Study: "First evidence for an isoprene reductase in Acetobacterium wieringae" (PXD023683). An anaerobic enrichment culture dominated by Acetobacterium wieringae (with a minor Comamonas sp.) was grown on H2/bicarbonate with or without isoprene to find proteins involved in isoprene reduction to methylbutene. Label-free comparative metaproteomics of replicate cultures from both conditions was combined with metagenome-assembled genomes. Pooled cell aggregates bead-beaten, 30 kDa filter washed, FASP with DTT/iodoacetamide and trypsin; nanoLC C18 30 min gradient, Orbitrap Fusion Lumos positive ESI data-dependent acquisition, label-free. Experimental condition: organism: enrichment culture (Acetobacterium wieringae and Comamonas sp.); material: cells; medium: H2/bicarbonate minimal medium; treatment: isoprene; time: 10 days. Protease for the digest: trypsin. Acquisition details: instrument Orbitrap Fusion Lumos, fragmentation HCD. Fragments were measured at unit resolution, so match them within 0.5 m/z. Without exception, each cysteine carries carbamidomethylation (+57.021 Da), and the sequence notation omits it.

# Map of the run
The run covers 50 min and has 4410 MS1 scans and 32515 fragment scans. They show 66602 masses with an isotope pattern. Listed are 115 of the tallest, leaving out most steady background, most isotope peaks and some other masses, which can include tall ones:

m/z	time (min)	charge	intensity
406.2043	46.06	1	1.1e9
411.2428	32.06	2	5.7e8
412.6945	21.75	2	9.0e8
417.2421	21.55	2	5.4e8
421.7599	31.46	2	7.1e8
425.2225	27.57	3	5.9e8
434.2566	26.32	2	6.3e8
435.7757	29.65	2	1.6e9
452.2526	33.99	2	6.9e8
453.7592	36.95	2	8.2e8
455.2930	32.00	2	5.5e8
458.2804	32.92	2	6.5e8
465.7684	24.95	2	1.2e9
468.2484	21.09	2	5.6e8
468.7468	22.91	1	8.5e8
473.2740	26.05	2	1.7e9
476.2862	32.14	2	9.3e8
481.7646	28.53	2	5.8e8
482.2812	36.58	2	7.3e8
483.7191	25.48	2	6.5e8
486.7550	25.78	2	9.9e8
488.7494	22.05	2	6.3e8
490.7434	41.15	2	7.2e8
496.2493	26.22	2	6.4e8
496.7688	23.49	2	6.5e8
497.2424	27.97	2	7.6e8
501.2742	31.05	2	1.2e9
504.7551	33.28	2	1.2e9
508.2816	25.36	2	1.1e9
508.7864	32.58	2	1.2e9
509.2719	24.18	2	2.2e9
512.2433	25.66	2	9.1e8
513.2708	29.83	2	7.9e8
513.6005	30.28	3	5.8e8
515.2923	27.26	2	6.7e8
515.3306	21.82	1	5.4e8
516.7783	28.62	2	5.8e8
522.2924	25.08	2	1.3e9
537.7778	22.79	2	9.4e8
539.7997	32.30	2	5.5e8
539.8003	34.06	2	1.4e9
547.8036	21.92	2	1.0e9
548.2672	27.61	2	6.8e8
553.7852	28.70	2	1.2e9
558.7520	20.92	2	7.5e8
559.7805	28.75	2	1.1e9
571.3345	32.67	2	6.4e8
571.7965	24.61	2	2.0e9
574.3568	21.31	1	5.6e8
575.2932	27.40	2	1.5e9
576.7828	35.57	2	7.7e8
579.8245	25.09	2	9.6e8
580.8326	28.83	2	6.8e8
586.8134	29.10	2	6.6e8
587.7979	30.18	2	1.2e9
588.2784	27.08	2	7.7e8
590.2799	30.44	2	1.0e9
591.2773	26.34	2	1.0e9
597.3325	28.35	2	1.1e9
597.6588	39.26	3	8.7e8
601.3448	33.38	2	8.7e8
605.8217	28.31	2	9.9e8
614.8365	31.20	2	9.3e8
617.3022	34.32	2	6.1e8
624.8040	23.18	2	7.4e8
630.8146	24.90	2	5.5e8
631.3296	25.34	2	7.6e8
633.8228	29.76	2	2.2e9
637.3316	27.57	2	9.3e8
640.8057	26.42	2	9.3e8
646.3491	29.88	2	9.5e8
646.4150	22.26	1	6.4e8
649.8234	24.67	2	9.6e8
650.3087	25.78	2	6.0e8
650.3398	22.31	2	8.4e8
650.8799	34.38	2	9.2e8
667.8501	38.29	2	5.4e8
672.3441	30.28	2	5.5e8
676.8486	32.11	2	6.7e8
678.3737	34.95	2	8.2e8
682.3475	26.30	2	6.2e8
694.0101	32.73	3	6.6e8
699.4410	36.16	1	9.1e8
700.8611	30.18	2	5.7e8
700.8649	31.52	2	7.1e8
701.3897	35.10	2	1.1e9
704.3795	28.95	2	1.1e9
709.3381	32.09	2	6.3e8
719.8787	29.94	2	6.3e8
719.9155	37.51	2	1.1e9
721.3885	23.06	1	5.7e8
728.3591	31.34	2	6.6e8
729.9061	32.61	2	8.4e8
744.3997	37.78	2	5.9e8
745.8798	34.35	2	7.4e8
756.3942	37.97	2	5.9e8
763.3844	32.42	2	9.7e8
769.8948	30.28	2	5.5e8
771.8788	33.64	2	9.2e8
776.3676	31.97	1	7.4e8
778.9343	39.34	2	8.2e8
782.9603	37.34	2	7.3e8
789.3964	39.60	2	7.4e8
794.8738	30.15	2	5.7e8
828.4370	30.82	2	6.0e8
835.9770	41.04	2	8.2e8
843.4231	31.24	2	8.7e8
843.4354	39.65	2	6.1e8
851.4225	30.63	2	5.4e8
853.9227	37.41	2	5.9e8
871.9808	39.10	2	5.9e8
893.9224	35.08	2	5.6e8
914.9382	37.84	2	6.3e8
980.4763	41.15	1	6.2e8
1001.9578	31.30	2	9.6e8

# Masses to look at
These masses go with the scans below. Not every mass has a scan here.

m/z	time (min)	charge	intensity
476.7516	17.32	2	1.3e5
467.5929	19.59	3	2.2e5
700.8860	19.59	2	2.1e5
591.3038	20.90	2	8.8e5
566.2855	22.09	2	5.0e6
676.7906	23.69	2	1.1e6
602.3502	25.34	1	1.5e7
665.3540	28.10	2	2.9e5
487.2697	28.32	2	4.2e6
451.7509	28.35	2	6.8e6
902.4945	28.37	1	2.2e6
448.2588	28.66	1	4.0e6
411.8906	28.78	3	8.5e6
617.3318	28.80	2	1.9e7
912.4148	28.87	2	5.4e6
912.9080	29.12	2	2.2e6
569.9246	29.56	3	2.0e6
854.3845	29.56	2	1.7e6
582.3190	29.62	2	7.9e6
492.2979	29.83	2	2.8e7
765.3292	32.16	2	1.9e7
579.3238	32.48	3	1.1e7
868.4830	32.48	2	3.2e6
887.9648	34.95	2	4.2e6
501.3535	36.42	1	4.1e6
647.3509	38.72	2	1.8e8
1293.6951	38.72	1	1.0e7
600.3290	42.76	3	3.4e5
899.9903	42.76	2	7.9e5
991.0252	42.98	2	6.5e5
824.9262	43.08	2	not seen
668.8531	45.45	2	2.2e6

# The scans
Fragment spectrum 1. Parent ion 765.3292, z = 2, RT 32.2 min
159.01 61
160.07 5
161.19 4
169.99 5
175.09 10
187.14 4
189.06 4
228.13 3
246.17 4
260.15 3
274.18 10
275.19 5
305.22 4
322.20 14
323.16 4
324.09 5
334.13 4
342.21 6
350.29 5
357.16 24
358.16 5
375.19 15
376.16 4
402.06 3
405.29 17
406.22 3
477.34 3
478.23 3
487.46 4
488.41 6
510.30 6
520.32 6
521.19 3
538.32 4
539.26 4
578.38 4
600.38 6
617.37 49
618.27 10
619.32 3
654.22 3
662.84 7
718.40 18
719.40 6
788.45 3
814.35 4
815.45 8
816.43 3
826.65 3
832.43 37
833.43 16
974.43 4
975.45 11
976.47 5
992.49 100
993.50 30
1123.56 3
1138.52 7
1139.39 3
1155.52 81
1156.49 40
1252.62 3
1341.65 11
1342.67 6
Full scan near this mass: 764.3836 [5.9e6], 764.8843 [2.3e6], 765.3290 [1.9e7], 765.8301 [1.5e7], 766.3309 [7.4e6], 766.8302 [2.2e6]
Annotation: y1 +R 175.09 | y2 +V 274.18 | y3 +M 405.29 | y5 +PD 617.37 | y6 +T 718.40 | y7 +N 832.43 | y8 +C 992.49 | y9 +Y 1155.52 | y9^2 578.38 | y10 +W 1341.65 | b2 +TS 189.06 | b3 +W 375.19 | b4 +Y 538.32 | y5-17 600.38 | y7-18 814.35 | y7-17 815.45 | y8-18 974.43 | y8-17 975.45 | y9-17 1138.52 | b3-18 357.16 | a4 510.30 | imm(W) 159.01 | b3 iso1 376.16 | y3 iso1 406.22 | y5 iso1 618.27 | y6 iso1 719.40 | y7-17 iso1 816.43 | y7 iso1 833.43 | y8-17 iso1 976.47 | y8 iso1 993.50 | y9-17 iso1 1139.39 | y9 iso1 1156.49 | y10 iso1 1342.67
Rank 1: TSWYCNTPDMVR (0.99)

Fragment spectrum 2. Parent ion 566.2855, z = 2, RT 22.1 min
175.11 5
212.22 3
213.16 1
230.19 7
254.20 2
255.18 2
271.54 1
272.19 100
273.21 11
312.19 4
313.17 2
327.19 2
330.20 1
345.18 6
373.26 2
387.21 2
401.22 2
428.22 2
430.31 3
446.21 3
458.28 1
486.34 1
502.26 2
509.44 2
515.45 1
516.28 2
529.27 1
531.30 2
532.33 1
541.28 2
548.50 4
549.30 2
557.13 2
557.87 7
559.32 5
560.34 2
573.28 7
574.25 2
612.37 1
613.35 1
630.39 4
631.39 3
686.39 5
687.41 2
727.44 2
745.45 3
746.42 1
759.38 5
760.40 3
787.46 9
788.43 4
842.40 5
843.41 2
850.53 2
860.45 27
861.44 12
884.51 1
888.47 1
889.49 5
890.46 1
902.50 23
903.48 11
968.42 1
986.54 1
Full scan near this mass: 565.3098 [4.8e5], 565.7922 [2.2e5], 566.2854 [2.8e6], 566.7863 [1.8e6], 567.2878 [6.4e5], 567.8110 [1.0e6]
Annotation: y1 +R 175.11 | y2 +P 272.19 | y5 +ADD 573.28 | y6 +L 686.39 | y7 +T 787.46 | y8 +D 902.50 | b2 +TK 230.19 | b3 +D 345.18 | b4 +T 446.21 | b5 +L 559.32 | b6 +A 630.39 | b7 +D 745.45 | b8 +D 860.45 | y2-17 255.18 | b2-18 212.22 | b5-18 541.28 | b8-18 842.40 | a5 531.30 | b5 iso1 560.34 | y5 iso1 574.25 | y6 iso1 687.41 | b7 iso1 746.42 | y7 iso1 788.43 | b8 iso1 861.44 | y8 iso1 903.48
Rank 1: TKDTLADDPR (0.99)

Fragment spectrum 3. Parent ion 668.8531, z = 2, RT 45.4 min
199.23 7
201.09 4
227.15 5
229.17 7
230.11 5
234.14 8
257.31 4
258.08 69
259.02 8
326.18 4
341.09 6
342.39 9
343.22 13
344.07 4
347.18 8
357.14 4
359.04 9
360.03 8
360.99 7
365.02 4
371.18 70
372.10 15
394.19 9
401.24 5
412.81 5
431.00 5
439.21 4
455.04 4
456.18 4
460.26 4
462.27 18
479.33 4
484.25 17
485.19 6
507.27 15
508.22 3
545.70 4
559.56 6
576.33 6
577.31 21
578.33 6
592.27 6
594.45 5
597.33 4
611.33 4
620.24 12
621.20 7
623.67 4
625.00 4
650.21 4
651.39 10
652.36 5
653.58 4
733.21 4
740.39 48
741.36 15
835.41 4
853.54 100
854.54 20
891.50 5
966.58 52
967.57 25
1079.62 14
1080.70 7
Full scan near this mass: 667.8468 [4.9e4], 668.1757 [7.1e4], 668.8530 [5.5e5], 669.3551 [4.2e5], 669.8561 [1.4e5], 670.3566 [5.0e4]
Annotation: y2 +SK 234.14 | y3 +L 347.18 | y4 +D 462.27 | y5 +D 577.31 | y6 +Y 740.39 | y7 +I 853.54 | y8 +I 966.58 | y9 +L 1079.62 | b2 +(carb)-DV 258.08 | b3 +L 371.18 | b4 +I 484.25 | b5 +I 597.33 | y7-18 835.41 | a3 343.22 | b3 iso1 372.10 | b4 iso1 485.19 | y5 iso1 578.33 | y6 iso1 741.36 | y7 iso1 854.54 | y8 iso1 967.57 | y9 iso1 1080.70
Rank 1: (carb)-DVLIIYDDLSK (0.80)

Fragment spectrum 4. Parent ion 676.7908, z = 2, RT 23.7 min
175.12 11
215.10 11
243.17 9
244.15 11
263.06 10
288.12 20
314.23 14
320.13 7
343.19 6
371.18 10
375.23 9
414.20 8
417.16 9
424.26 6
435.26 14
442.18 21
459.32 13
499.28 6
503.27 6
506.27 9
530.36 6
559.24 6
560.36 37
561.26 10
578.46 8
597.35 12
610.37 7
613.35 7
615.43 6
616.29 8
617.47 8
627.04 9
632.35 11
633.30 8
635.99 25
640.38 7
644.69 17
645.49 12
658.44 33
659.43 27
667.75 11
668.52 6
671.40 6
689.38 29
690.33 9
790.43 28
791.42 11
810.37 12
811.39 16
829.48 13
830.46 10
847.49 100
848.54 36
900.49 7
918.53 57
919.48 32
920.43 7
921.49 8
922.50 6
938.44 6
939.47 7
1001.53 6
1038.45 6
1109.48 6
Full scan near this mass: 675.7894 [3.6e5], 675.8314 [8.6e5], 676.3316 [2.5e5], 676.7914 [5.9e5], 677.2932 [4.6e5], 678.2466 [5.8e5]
Annotation: y1 +R 175.12 | y3 +SL 375.23 | y4 +Q 503.27 | y5 +G 560.36 | y6 +E 689.38 | y7 +T 790.43 | y8 +G 847.49 | y8^2 424.26 | y9 +A 918.53 | b3 +N(deam)GD 288.12 | b4 +M(ox) 435.26 | b5 +A 506.27 | y6-18 671.40 | y8-18 829.48 | y9-18 900.49 | y12-18^2 610.37 | b4-18 417.16 | precursor-18^2 667.75 | y5 iso1 561.26 | y6 iso1 690.33 | y7 iso1 791.42 | y8 iso1 848.54 | y9 iso1 919.48
Rank 1: N(deam)GDM(ox)AGTEGQSLR (0.98)

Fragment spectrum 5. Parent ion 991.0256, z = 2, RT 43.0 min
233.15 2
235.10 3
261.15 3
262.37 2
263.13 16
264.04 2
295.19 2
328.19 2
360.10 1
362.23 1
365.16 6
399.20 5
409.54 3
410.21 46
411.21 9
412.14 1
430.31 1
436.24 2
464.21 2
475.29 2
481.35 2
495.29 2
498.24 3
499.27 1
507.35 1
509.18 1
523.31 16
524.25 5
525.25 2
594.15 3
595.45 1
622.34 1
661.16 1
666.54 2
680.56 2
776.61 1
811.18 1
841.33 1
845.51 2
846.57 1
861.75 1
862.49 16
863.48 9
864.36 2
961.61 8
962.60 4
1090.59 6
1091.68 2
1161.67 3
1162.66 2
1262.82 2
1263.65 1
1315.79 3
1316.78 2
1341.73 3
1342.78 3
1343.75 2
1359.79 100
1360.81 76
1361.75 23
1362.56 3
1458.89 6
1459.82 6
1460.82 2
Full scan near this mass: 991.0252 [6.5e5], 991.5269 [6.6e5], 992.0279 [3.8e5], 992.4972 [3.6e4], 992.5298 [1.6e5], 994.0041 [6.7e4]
Annotation: y7 862.49 | y8 +V 961.61 | y8^2 481.35 | y9 +E 1090.59 | y10 +A 1161.67 | y12 +PT 1359.79 | y12^2 680.56 | y13 +V 1458.89 | b2 +DF 263.13 | b3 +F 410.21 | b4 +L 523.31 | b12 1315.79 | y7-17 845.51 | y12-18 1341.73 | a2 235.10 | b3 iso1 411.21 | b4 iso1 524.25 | y7-17 iso1 846.57 | y7 iso1 863.48 | y8 iso1 962.60 | y9 iso1 1091.68 | y10 iso1 1162.66 | b12 iso1 1316.78 | y12 iso1 1360.81 | y13 iso1 1459.82
Rank 1: DFFLVPTAEVPVTNIYR (0.99)

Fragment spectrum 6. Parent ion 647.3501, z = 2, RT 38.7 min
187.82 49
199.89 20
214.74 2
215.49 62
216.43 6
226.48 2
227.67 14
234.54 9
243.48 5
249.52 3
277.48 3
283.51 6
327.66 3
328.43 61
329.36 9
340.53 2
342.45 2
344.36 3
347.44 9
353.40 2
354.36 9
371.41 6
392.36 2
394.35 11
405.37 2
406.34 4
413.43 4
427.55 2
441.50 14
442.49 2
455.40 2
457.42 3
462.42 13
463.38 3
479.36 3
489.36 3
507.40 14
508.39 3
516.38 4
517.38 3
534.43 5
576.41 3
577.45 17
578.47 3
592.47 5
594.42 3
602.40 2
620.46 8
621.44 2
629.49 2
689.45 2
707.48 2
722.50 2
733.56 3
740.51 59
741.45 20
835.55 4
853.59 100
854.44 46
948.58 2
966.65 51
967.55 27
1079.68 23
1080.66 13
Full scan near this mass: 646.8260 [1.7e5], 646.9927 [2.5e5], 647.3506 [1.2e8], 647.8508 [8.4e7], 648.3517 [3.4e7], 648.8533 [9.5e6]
Annotation: y2 +SK 234.54 | y3 +L 347.44 | y4 +D 462.42 | y5 +D 577.45 | y6 +Y 740.51 | y7 +I 853.59 | y8 +I 966.65 | y9 +L 1079.68 | b2 +DV 215.49 | b3 +L 328.43 | b4 +I 441.50 | y6-18 722.50 | y7-18 835.55 | y8-18 948.58 | a4 413.43 | b4 iso1 442.49 | y4 iso1 463.38 | y5 iso1 578.47 | y6 iso1 741.45 | y7 iso1 854.44 | y8 iso1 967.55 | y9 iso1 1080.66
Rank 1: DVLIIYDDLSK (0.99)

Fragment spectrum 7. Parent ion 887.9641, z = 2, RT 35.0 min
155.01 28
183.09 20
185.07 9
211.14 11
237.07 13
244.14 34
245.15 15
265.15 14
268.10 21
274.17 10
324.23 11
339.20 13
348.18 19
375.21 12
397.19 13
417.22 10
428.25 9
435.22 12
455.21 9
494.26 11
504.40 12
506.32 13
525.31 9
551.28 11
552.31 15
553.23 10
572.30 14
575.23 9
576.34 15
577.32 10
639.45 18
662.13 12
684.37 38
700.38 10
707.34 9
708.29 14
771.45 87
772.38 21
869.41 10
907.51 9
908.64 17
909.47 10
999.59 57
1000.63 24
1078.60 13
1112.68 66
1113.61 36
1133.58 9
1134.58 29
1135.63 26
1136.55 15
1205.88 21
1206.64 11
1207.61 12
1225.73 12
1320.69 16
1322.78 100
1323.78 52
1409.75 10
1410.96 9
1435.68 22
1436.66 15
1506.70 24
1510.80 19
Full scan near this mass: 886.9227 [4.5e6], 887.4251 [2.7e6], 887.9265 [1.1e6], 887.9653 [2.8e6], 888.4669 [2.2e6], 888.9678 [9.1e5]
Annotation: y2 +VR 274.17 | y6 684.37 | y7 +S 771.45 | y9 +LD 999.59 | y10 +L 1112.68 | y11 +I 1225.73 | y12 +P 1322.78 | y12^2 662.13 | y13 +S 1409.75 | y14 +T 1510.80 | b2 +YT 265.15 | y8-17 869.41 | b3-18 348.18 | b4-18 435.22 | a2 237.07 | y7 iso1 772.38 | y9 iso1 1000.63 | y10 iso1 1113.61 | y12 iso1 1323.78
Rank 1: YTTSPILLDSPSPEVR (0.99)

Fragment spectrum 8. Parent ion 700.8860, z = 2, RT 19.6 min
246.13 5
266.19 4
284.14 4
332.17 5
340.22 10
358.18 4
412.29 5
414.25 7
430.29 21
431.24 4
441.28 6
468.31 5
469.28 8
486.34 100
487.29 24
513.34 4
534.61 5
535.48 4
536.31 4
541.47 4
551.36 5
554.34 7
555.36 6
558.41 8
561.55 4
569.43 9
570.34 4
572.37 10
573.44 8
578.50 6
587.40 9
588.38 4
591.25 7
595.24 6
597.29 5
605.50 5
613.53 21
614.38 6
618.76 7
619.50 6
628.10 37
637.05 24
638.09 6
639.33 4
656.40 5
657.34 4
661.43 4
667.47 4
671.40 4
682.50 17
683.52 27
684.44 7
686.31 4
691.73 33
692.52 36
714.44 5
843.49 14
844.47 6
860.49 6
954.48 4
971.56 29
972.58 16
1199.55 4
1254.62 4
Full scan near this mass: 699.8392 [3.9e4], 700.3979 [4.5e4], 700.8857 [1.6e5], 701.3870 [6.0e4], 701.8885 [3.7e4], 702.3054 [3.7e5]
Annotation: y2 +VK 246.13 | y4 +PS 430.29 | y5 +K 558.41 | y10^2 637.05 | b3 +KRE 414.25 | b4 +H 551.36 | b5 +Y 714.44 | b6 +E 843.49 | b7 +K 971.56 | b7^2 486.34 | y4-18 412.29 | y5-17 541.47 | b7-17 954.48 | b9-18^2 569.43 | b10^2 or y10-18^2 628.10 | precursor-18^2 691.73 | y4 iso1 431.24 | b6 iso1 844.47 | b7 iso1 972.58
Rank 1: KREHYEKPSVK (0.98)

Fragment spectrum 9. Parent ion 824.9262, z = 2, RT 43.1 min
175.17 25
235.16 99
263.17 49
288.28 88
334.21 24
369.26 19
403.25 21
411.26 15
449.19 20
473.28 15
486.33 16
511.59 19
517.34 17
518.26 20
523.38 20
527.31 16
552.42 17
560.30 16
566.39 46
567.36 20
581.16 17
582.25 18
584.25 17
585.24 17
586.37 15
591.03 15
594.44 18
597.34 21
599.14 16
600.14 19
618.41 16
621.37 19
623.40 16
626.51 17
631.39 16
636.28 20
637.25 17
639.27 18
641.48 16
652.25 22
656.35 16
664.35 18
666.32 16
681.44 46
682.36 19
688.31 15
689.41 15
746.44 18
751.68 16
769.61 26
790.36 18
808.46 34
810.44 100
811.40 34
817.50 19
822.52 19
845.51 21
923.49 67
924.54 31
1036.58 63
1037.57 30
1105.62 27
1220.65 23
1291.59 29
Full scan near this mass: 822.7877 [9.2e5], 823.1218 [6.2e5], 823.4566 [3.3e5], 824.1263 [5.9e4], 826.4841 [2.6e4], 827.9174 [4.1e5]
Annotation: none made
Rank 1: no reliable match

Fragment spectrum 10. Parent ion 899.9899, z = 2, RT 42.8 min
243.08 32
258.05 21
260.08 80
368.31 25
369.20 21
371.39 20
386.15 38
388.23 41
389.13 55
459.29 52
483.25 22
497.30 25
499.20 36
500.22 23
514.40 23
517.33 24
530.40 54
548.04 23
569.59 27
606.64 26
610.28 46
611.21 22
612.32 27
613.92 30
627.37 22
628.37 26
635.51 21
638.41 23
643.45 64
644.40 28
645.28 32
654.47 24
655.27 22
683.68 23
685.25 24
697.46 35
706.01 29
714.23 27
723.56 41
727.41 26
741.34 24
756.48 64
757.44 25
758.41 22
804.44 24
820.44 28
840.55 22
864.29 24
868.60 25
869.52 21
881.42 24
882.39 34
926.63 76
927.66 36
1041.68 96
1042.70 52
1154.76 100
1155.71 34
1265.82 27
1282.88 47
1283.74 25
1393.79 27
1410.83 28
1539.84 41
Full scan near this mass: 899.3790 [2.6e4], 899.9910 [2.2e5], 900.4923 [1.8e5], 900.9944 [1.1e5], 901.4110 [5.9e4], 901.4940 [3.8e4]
Annotation: y4 388.23 | y5 +A 459.29 | y6 +A 530.40 | y7 +L 643.45 | y8 +I 756.48 | y10 +GI 926.63 | y11 +D 1041.68 | y12 +L 1154.76 | y13 +Q 1282.88 | y14 +Q 1410.83 | y14^2 706.01 | y15 +E 1539.84 | b2 +MQ 260.08 | b3 +E 389.13 | b4 +Q 517.33 | b5 +Q 645.28 | b6 +L 758.41 | y13-17 1265.82 | b2-17 243.08 | b4-18 499.20 | b5-18 627.37 | b5-17 628.37 | b6-17 741.34 | y14-17 or b13-18 1393.79 | y7 iso1 644.40 | y8 iso1 757.44 | y10 iso1 927.66 | y11 iso1 1042.70 | y12 iso1 1155.71 | y13 iso1 1283.74
Rank 1: MQEQQLDGIILAAAGLK (0.99)

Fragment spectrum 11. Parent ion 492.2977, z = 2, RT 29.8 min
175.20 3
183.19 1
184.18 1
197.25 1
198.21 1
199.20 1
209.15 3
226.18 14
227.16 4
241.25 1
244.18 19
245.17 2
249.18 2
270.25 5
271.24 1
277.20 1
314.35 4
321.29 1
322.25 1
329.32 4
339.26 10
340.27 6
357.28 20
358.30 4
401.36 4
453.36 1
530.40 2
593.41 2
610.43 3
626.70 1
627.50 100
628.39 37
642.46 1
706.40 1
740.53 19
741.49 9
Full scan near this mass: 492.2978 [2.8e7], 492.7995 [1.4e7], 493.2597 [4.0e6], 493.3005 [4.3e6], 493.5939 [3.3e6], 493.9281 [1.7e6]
Annotation: y1 +R 175.20 | y3 +II 401.36 | y4 +E 530.40 | y5 +P 627.50 | y5^2 314.35 | y6 +I 740.53 | b2 +DK 244.18 | b3 +I 357.28 | y2-18 270.25 | y5-17 610.43 | b2-18 226.18 | b3-18 339.26 | a3 329.32 | b3 iso1 358.30 | y5 iso1 628.39 | y6 iso1 741.49
Rank 1: DKIPEIIR (0.85)

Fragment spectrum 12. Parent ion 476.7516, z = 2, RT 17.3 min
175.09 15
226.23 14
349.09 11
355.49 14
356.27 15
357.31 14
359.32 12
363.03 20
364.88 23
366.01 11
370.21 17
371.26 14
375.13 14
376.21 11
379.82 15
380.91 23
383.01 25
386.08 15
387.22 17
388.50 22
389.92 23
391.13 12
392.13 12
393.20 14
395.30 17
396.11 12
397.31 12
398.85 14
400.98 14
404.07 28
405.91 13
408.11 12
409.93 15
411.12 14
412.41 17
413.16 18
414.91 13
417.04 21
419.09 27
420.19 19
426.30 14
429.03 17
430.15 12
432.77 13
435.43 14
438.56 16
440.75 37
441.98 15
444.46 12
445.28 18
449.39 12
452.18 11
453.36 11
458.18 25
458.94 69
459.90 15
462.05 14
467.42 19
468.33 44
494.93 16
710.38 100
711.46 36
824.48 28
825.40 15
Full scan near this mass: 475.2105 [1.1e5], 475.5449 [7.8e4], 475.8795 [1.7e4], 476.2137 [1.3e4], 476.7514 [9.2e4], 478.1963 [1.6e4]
Annotation: y1 +R 175.09 | y3 +AH 383.01 | y6 +PTE 710.38 | y7 +N 824.48 | y6 iso1 711.46 | y7 iso1 825.40
Rank 1: KNPTEAHR (0.30)

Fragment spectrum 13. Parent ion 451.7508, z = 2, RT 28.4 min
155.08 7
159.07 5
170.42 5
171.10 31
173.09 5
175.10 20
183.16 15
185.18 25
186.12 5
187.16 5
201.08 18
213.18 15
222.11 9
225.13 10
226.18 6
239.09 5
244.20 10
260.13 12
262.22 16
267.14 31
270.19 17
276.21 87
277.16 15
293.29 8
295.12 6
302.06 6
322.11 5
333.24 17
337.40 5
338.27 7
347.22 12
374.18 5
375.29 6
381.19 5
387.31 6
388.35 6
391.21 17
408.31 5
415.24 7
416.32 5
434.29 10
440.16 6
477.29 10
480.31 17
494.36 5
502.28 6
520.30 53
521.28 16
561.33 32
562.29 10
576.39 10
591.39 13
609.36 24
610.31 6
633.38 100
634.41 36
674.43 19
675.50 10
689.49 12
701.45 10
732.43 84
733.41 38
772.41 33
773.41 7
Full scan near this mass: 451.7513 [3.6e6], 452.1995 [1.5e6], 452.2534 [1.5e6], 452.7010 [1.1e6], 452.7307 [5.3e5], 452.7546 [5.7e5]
Annotation: y1 +R 175.10 | y2 +T 276.21 | y3 +D 391.21 | y4 +E 520.30 | y5 +L 633.38 | y6 +V 732.43 | b2 +GI 171.10 | b3 +V 270.19 | y3-17 374.18 | y4-18 502.28 | b5-18 494.36 | b6-18 609.36 | y4 iso1 521.28 | b6-18 iso1 610.31 | y5 iso1 634.41 | y6 iso1 733.41
Rank 1: GIVLEDTR (0.98)

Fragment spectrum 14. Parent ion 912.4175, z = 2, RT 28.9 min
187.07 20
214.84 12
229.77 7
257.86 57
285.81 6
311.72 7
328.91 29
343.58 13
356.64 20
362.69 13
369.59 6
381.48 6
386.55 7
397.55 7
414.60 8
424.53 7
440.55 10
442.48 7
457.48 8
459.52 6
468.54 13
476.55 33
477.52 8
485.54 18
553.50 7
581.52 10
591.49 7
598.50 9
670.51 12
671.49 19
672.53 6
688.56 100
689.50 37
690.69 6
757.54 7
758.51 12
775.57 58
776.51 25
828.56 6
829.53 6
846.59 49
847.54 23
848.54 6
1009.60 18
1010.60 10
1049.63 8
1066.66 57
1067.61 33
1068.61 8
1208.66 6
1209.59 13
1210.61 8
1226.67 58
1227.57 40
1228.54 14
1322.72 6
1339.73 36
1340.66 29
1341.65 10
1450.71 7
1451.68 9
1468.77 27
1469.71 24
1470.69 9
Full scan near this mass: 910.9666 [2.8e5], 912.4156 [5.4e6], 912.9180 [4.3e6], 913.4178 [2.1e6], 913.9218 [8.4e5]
Annotation: y5 476.55 | y6 +D 591.49 | y7 +P 688.56 | y8 +S 775.57 | y9 +A 846.59 | y10 +Y 1009.60 | y11 +G 1066.66 | y12 +C 1226.67 | y13 +L 1339.73 | y14 +E 1468.77 | b5 485.54 | b6 +L 598.50 | b7 +C 758.51 | b10 +GYA 1049.63 | y5-17 459.52 | y7-17 671.49 | y8-18 757.54 | y9-18 828.56 | y12-18 1208.66 | y12-17 1209.59 | y13-17 1322.72 | y14-18 1450.71 | b5-17 468.54 | b6-17 581.52 | a5 457.48 | y7-18 or y13^2 670.51 | y5 iso1 477.52 | y7-17 iso1 672.53 | y7 iso1 689.50 | y8 iso1 776.51 | y9 iso1 847.54 | y10 iso1 1010.60 | y11 iso1 1067.61 | y12-17 iso1 1210.61 | y12 iso1 1227.57 | y13 iso1 1340.66 | y14 iso1 1469.71
Rank 1: AANVELCGYASPDNGGTK (0.99)

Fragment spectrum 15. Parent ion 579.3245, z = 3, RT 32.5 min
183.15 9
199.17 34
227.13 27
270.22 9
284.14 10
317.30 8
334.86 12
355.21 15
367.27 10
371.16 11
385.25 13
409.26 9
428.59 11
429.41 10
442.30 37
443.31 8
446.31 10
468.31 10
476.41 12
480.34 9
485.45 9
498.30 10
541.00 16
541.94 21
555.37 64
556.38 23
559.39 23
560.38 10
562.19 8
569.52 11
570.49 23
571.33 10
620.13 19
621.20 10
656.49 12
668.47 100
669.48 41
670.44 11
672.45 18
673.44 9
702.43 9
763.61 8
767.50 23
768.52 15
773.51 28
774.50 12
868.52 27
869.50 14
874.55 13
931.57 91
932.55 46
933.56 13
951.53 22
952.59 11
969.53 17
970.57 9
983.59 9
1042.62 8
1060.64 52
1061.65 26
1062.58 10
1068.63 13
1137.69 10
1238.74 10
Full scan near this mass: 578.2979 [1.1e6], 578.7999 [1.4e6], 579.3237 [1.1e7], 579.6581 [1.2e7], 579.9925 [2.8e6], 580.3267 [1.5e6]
Annotation: y3 +HAK 355.21 | y4 +S 442.30 | y5 +L 555.37 | y6 +I 668.47 | y6^2 334.86 | y7 +V 767.50 | y9 +DT 983.59 | y10^2 +P 541.00 | y11 +G 1137.69 | y11^2 569.52 | y12 +T 1238.74 | y12^2 620.13 | y15^2 +TSV 763.61 | y16^3 +P 541.94 | b5 498.30 | b7 +TG 656.49 | b10 +PDT 969.53 | b10^2 485.45 | b11 +V 1068.63 | b5-18 480.34 | b10-18 951.53 | b10-18^2 476.41 | a2 183.15 | y8 or b9 868.52 | y4 iso1 443.31 | y5 iso1 556.38 | y7 iso1 768.52 | b10-18 iso1 952.59 | b10 iso1 970.57
Rank 1: LPTSVTGPDTVILSHAK (0.99)

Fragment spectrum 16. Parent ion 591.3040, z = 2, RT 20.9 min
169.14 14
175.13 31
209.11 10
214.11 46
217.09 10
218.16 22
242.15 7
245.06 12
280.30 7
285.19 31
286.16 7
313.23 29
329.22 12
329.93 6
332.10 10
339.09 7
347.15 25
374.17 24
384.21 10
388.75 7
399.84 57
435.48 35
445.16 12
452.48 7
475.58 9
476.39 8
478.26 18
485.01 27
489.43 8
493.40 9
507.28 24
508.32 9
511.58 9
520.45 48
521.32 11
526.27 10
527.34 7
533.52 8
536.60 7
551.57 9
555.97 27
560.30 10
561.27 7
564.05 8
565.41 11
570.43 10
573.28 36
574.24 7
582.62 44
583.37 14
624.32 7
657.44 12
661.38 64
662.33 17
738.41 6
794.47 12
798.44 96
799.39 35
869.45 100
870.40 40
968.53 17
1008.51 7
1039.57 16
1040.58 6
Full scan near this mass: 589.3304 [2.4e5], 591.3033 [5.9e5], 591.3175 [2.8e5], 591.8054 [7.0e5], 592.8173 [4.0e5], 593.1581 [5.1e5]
Annotation: y1 +R 175.13 | y6 661.38 | y7 +H 798.44 | y7^2 399.84 | y8 +A 869.45 | y8^2 435.48 | y9 +V 968.53 | y9^2 485.01 | y10 +A 1039.57 | y10^2 520.45 | y11^2 +A 555.97 | b3 +AAA 214.11 | b4 +V 313.23 | b5 +A 384.21 | y5-17 573.28 | a4 285.19 | precursor-18^2 582.62 | y5-17 iso1 574.24 | y6 iso1 662.33 | y7 iso1 799.39 | y8 iso1 870.40 | y10 iso1 1040.58
Rank 1: AAAVAHANSVDR (0.99)

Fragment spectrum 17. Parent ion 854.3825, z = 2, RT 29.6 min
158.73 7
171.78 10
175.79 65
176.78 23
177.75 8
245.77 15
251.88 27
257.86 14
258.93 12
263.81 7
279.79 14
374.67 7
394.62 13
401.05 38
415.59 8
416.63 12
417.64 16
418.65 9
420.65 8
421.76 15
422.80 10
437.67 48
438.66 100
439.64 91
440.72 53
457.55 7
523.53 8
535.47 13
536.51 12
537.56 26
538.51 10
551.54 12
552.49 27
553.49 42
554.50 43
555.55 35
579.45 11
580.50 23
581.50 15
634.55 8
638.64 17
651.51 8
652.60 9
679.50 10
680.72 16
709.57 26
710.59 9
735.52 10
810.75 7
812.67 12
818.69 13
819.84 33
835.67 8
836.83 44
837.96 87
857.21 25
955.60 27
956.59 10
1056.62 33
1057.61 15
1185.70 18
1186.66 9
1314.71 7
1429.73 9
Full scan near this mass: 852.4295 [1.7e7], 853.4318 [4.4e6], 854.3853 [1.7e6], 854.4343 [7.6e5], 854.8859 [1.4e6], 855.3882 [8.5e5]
Annotation: y4 537.56 | y5 +T 638.64 | y6 +A 709.57 | y8 +VF 955.60 | y9 +T 1056.62 | y10 +E 1185.70 | y11 +E 1314.71 | y12 +D 1429.73 | b4 523.53 | b5-18 634.55 | b6-18 735.52 | y4 iso1 538.51 | y6 iso1 710.59 | y8 iso1 956.59 | y9 iso1 1057.61 | y10 iso1 1186.66
Rank 1: DYDEETVFATHPQR (0.98)

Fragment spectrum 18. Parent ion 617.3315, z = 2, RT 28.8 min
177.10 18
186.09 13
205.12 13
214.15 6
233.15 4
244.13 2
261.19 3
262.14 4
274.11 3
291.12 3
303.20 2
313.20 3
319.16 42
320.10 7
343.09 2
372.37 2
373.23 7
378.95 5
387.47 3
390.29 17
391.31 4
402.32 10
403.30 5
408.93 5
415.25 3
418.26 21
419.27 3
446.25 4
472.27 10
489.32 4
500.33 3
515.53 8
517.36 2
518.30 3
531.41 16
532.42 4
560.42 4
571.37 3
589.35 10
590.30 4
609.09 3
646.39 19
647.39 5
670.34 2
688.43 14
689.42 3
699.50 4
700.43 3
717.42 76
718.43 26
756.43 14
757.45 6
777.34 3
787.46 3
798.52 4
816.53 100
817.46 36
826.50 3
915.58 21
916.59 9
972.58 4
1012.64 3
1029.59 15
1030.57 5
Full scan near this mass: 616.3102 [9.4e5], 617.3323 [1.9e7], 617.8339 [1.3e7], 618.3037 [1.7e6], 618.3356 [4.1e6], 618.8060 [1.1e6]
Annotation: y2 +RK 303.20 | y3 +V 402.32 | y4 +E 531.41 | y5 +D 646.39 | y6 +A 717.42 | y7 +V 816.53 | y8 +V 915.58 | y9 +N 1029.59 | y9^2 515.53 | b2 +GF 205.12 | b3 +N 319.16 | b4 +V 418.26 | b5 +V 517.36 | y6-18 699.50 | y7-18 798.52 | y9-17 1012.64 | b5-17 500.33 | b6-17 571.37 | a2 177.10 | a3 291.12 | a4 390.29 | a5 489.32 | b4 iso1 419.27 | y4 iso1 532.42 | y5 iso1 647.39 | y6 iso1 718.43 | y7 iso1 817.46 | y8 iso1 916.59 | y9 iso1 1030.57
Rank 1: GFNVVADEVRK (0.99)

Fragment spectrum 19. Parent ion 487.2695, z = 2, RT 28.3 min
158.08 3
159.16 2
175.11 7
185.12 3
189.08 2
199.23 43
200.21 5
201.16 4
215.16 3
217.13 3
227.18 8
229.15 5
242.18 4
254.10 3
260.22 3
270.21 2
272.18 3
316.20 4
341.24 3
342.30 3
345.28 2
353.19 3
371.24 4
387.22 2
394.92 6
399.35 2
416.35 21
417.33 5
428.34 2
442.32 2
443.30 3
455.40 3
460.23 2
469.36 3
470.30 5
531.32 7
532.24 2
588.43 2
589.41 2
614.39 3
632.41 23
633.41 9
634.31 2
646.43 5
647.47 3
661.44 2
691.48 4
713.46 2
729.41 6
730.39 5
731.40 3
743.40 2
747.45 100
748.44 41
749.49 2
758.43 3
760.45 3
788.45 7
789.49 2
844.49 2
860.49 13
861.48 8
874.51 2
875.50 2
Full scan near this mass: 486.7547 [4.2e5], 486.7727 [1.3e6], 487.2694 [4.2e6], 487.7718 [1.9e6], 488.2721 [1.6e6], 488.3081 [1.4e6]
Annotation: y1 +R 175.11 | y3 +GL 345.28 | y4 +A 416.35 | y5 +D 531.32 | y6 +T 632.41 | y7 +D 747.45 | y8 +I 860.49 | b2 +LI 227.18 | b4 +DT 443.30 | y2-18 270.21 | y6-18 614.39 | y7-18 729.41 | a2 199.23 | y4 iso1 417.33 | y5 iso1 532.24 | y6 iso1 633.41 | y7 iso1 748.44 | y8 iso1 861.48
Rank 1: LIDTDAGLR (0.99)

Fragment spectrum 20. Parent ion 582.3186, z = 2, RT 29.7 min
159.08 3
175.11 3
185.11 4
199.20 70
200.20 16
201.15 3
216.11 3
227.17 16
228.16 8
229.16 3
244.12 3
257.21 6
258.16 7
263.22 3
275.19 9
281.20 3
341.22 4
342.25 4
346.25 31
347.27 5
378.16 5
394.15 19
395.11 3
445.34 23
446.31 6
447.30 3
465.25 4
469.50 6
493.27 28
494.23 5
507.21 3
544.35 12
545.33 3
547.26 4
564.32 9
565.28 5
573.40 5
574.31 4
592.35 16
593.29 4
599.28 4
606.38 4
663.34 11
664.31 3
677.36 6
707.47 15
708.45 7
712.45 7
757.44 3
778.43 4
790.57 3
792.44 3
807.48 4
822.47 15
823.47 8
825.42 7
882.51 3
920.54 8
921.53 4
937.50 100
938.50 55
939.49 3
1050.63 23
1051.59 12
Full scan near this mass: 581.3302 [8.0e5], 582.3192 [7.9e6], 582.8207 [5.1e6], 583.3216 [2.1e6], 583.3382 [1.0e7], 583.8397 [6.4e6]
Annotation: y2 +QK 275.19 | y3 +A 346.25 | y4 +V 445.34 | y5 +V 544.35 | y6 +Y 707.47 | y7 +D 822.47 | y8 +D 937.50 | y9 +I 1050.63 | b2 +II 227.17 | b3 +D 342.25 | y2-18 257.21 | y2-17 258.16 | y8-17 920.54 | a2 199.20 | a5 592.35 | precursor-18^2 573.40 | y4 iso1 446.31 | y5 iso1 545.33 | y6 iso1 708.45 | y7 iso1 823.47 | y8-17 iso1 921.53 | y8 iso1 938.50 | y9 iso1 1051.59
Rank 1: IIDDYVVAQK (0.99)

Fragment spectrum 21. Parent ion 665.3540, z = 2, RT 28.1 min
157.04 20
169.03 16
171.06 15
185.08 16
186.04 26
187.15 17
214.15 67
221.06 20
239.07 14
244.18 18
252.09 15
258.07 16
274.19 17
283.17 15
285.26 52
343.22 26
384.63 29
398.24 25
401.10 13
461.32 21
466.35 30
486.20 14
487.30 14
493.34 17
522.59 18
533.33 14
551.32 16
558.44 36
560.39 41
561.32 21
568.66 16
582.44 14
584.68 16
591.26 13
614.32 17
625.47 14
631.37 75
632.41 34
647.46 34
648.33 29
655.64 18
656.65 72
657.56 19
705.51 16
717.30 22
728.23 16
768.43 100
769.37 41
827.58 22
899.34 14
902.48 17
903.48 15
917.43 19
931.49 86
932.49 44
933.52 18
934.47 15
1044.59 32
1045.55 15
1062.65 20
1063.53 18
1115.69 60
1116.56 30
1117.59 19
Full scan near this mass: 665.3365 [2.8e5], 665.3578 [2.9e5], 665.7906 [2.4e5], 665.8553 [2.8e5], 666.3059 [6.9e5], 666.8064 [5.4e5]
Annotation: y5 461.32 | y6 +V 560.39 | y7 +A 631.37 | y8 +H 768.43 | y9 +Y 931.49 | y9^2 466.35 | y10 +L 1044.59 | y11 +A 1115.69 | y11^2 558.44 | b2 +NV 214.15 | b3 +A 285.26 | b4 +L 398.24 | b5 +Y 561.32 | y1-18 157.04 | y4-17 343.22 | y7-17 614.32 | a5 533.33 | y7 iso1 632.41 | y9 iso1 932.49 | y10 iso1 1045.55 | y11 iso1 1116.56
Rank 1: NVALYHAVTAGGR via the M+1 peak (0.90)

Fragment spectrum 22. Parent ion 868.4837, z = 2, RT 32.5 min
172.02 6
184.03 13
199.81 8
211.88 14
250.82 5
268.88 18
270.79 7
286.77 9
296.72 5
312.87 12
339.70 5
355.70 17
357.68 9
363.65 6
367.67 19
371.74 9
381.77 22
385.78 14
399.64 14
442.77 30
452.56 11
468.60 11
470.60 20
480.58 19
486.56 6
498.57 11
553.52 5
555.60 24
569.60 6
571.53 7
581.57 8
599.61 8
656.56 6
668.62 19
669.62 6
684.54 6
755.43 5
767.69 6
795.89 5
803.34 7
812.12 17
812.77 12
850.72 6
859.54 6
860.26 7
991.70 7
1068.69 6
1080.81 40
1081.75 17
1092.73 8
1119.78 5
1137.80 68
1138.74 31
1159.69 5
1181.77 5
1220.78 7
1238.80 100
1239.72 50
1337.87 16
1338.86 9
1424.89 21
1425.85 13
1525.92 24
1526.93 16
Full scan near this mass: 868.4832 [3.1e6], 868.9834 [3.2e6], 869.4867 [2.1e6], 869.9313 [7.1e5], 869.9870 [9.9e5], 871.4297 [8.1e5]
The same neutral mass as scan 15, in a different charge state and at about the same time. Shared peaks include scan 15's b7, b11, y5, y6, y7, y11, y11^2 and y12.
Annotation: y5 555.60 | y6 +I 668.62 | y7 +V 767.69 | y10 +PDT 1080.81 | y11 +G 1137.80 | y11^2 569.60 | y12 +T 1238.80 | y13 +V 1337.87 | y14 +S 1424.89 | y15 +T 1525.92 | y16^2 +P 812.12 | b4 399.64 | b5 +V 498.57 | b6 +T 599.61 | b7 +G 656.56 | b11 1068.69 | b12 +I 1181.77 | y11-18 1119.78 | y12-18 1220.78 | y16-18^2 803.34 | b5-18 480.58 | b6-18 581.57 | a5 470.60 | a6 571.53 | y10 iso1 1081.75 | y11 iso1 1138.74 | y12 iso1 1239.72 | y13 iso1 1338.86 | y14 iso1 1425.85 | y15 iso1 1526.93
Rank 1: LPTSVTGPDTVILSHAK (0.99)

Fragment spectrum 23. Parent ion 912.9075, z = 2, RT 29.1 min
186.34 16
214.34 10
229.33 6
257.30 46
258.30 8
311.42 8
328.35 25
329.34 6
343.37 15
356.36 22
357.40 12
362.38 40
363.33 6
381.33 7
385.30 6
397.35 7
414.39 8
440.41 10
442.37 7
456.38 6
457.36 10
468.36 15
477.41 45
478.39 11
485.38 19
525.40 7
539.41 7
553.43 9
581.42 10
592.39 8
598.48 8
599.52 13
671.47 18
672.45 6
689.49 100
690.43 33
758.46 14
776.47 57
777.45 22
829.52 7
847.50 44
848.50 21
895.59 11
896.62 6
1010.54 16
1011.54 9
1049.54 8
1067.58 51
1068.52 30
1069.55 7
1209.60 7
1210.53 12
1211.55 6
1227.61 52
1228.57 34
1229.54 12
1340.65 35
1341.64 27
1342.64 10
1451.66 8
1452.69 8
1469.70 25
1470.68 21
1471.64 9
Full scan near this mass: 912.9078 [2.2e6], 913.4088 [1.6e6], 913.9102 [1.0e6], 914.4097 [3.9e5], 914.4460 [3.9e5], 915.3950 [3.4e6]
Compared with scan 14, the neutral mass is about 0.98 Da heavier. The peaks in common include scan 14's b5, b6 and b7.
Annotation: y4 362.38 | y5 +N(deam) 477.41 | y6 +D 592.39 | y7 +P 689.49 | y8 +S 776.47 | y9 +A 847.50 | y10 +Y 1010.54 | y11 +G 1067.58 | y12 +C 1227.61 | y13 +L 1340.65 | y14 +E 1469.70 | b3 +AAN 257.30 | b4 +V 356.36 | b5 +E 485.38 | b6 +L 598.48 | b7 +C 758.46 | y7-18 671.47 | y9-18 829.52 | y12-18 1209.60 | y12-17 1210.53 | y14-18 1451.66 | b5-17 468.36 | b6-17 581.42 | a3 229.33 | a4 328.35 | a5 457.36 | y4 iso1 363.33 | y5 iso1 478.39 | y7 iso1 690.43 | y8 iso1 777.45 | y9 iso1 848.50 | y10 iso1 1011.54 | y11 iso1 1068.52 | y12-17 iso1 1211.55 | y12 iso1 1228.57 | y13 iso1 1341.64 | y14 iso1 1470.68
Rank 1: AANVELCGYASPDN(deam)GGTK (0.95)

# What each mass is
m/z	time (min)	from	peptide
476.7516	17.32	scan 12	KNPTEAHR (only a guess)
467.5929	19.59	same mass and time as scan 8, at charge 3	KREHYEKPSVK
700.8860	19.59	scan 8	KREHYEKPSVK
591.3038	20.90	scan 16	AAAVAHANSVDR
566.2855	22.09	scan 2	TKDTLADDPR
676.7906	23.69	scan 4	N(deam)GDM(ox)AGTEGQSLR
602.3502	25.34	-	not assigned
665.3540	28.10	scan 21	NVALYHAVTAGGR via the M+1 peak
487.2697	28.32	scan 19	LIDTDAGLR
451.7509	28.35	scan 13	GIVLEDTR
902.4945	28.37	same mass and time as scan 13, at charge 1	GIVLEDTR
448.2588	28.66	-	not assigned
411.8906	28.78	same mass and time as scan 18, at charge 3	GFNVVADEVRK
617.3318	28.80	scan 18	GFNVVADEVRK
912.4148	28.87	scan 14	AANVELCGYASPDNGGTK
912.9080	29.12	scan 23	AANVELCGYASPDN(deam)GGTK
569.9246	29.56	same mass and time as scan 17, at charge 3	DYDEETVFATHPQR
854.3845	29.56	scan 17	DYDEETVFATHPQR
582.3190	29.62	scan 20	IIDDYVVAQK
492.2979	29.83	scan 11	DKIPEIIR
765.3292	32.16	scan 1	TSWYCNTPDMVR
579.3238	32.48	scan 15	LPTSVTGPDTVILSHAK
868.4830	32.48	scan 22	LPTSVTGPDTVILSHAK
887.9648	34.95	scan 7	YTTSPILLDSPSPEVR
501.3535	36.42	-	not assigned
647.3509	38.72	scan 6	DVLIIYDDLSK
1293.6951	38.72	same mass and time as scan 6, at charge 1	DVLIIYDDLSK
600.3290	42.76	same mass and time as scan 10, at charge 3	MQEQQLDGIILAAAGLK
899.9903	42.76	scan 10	MQEQQLDGIILAAAGLK
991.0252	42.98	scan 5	DFFLVPTAEVPVTNIYR
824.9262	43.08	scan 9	not assigned
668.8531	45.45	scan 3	(carb)-DVLIIYDDLSK (uncertain)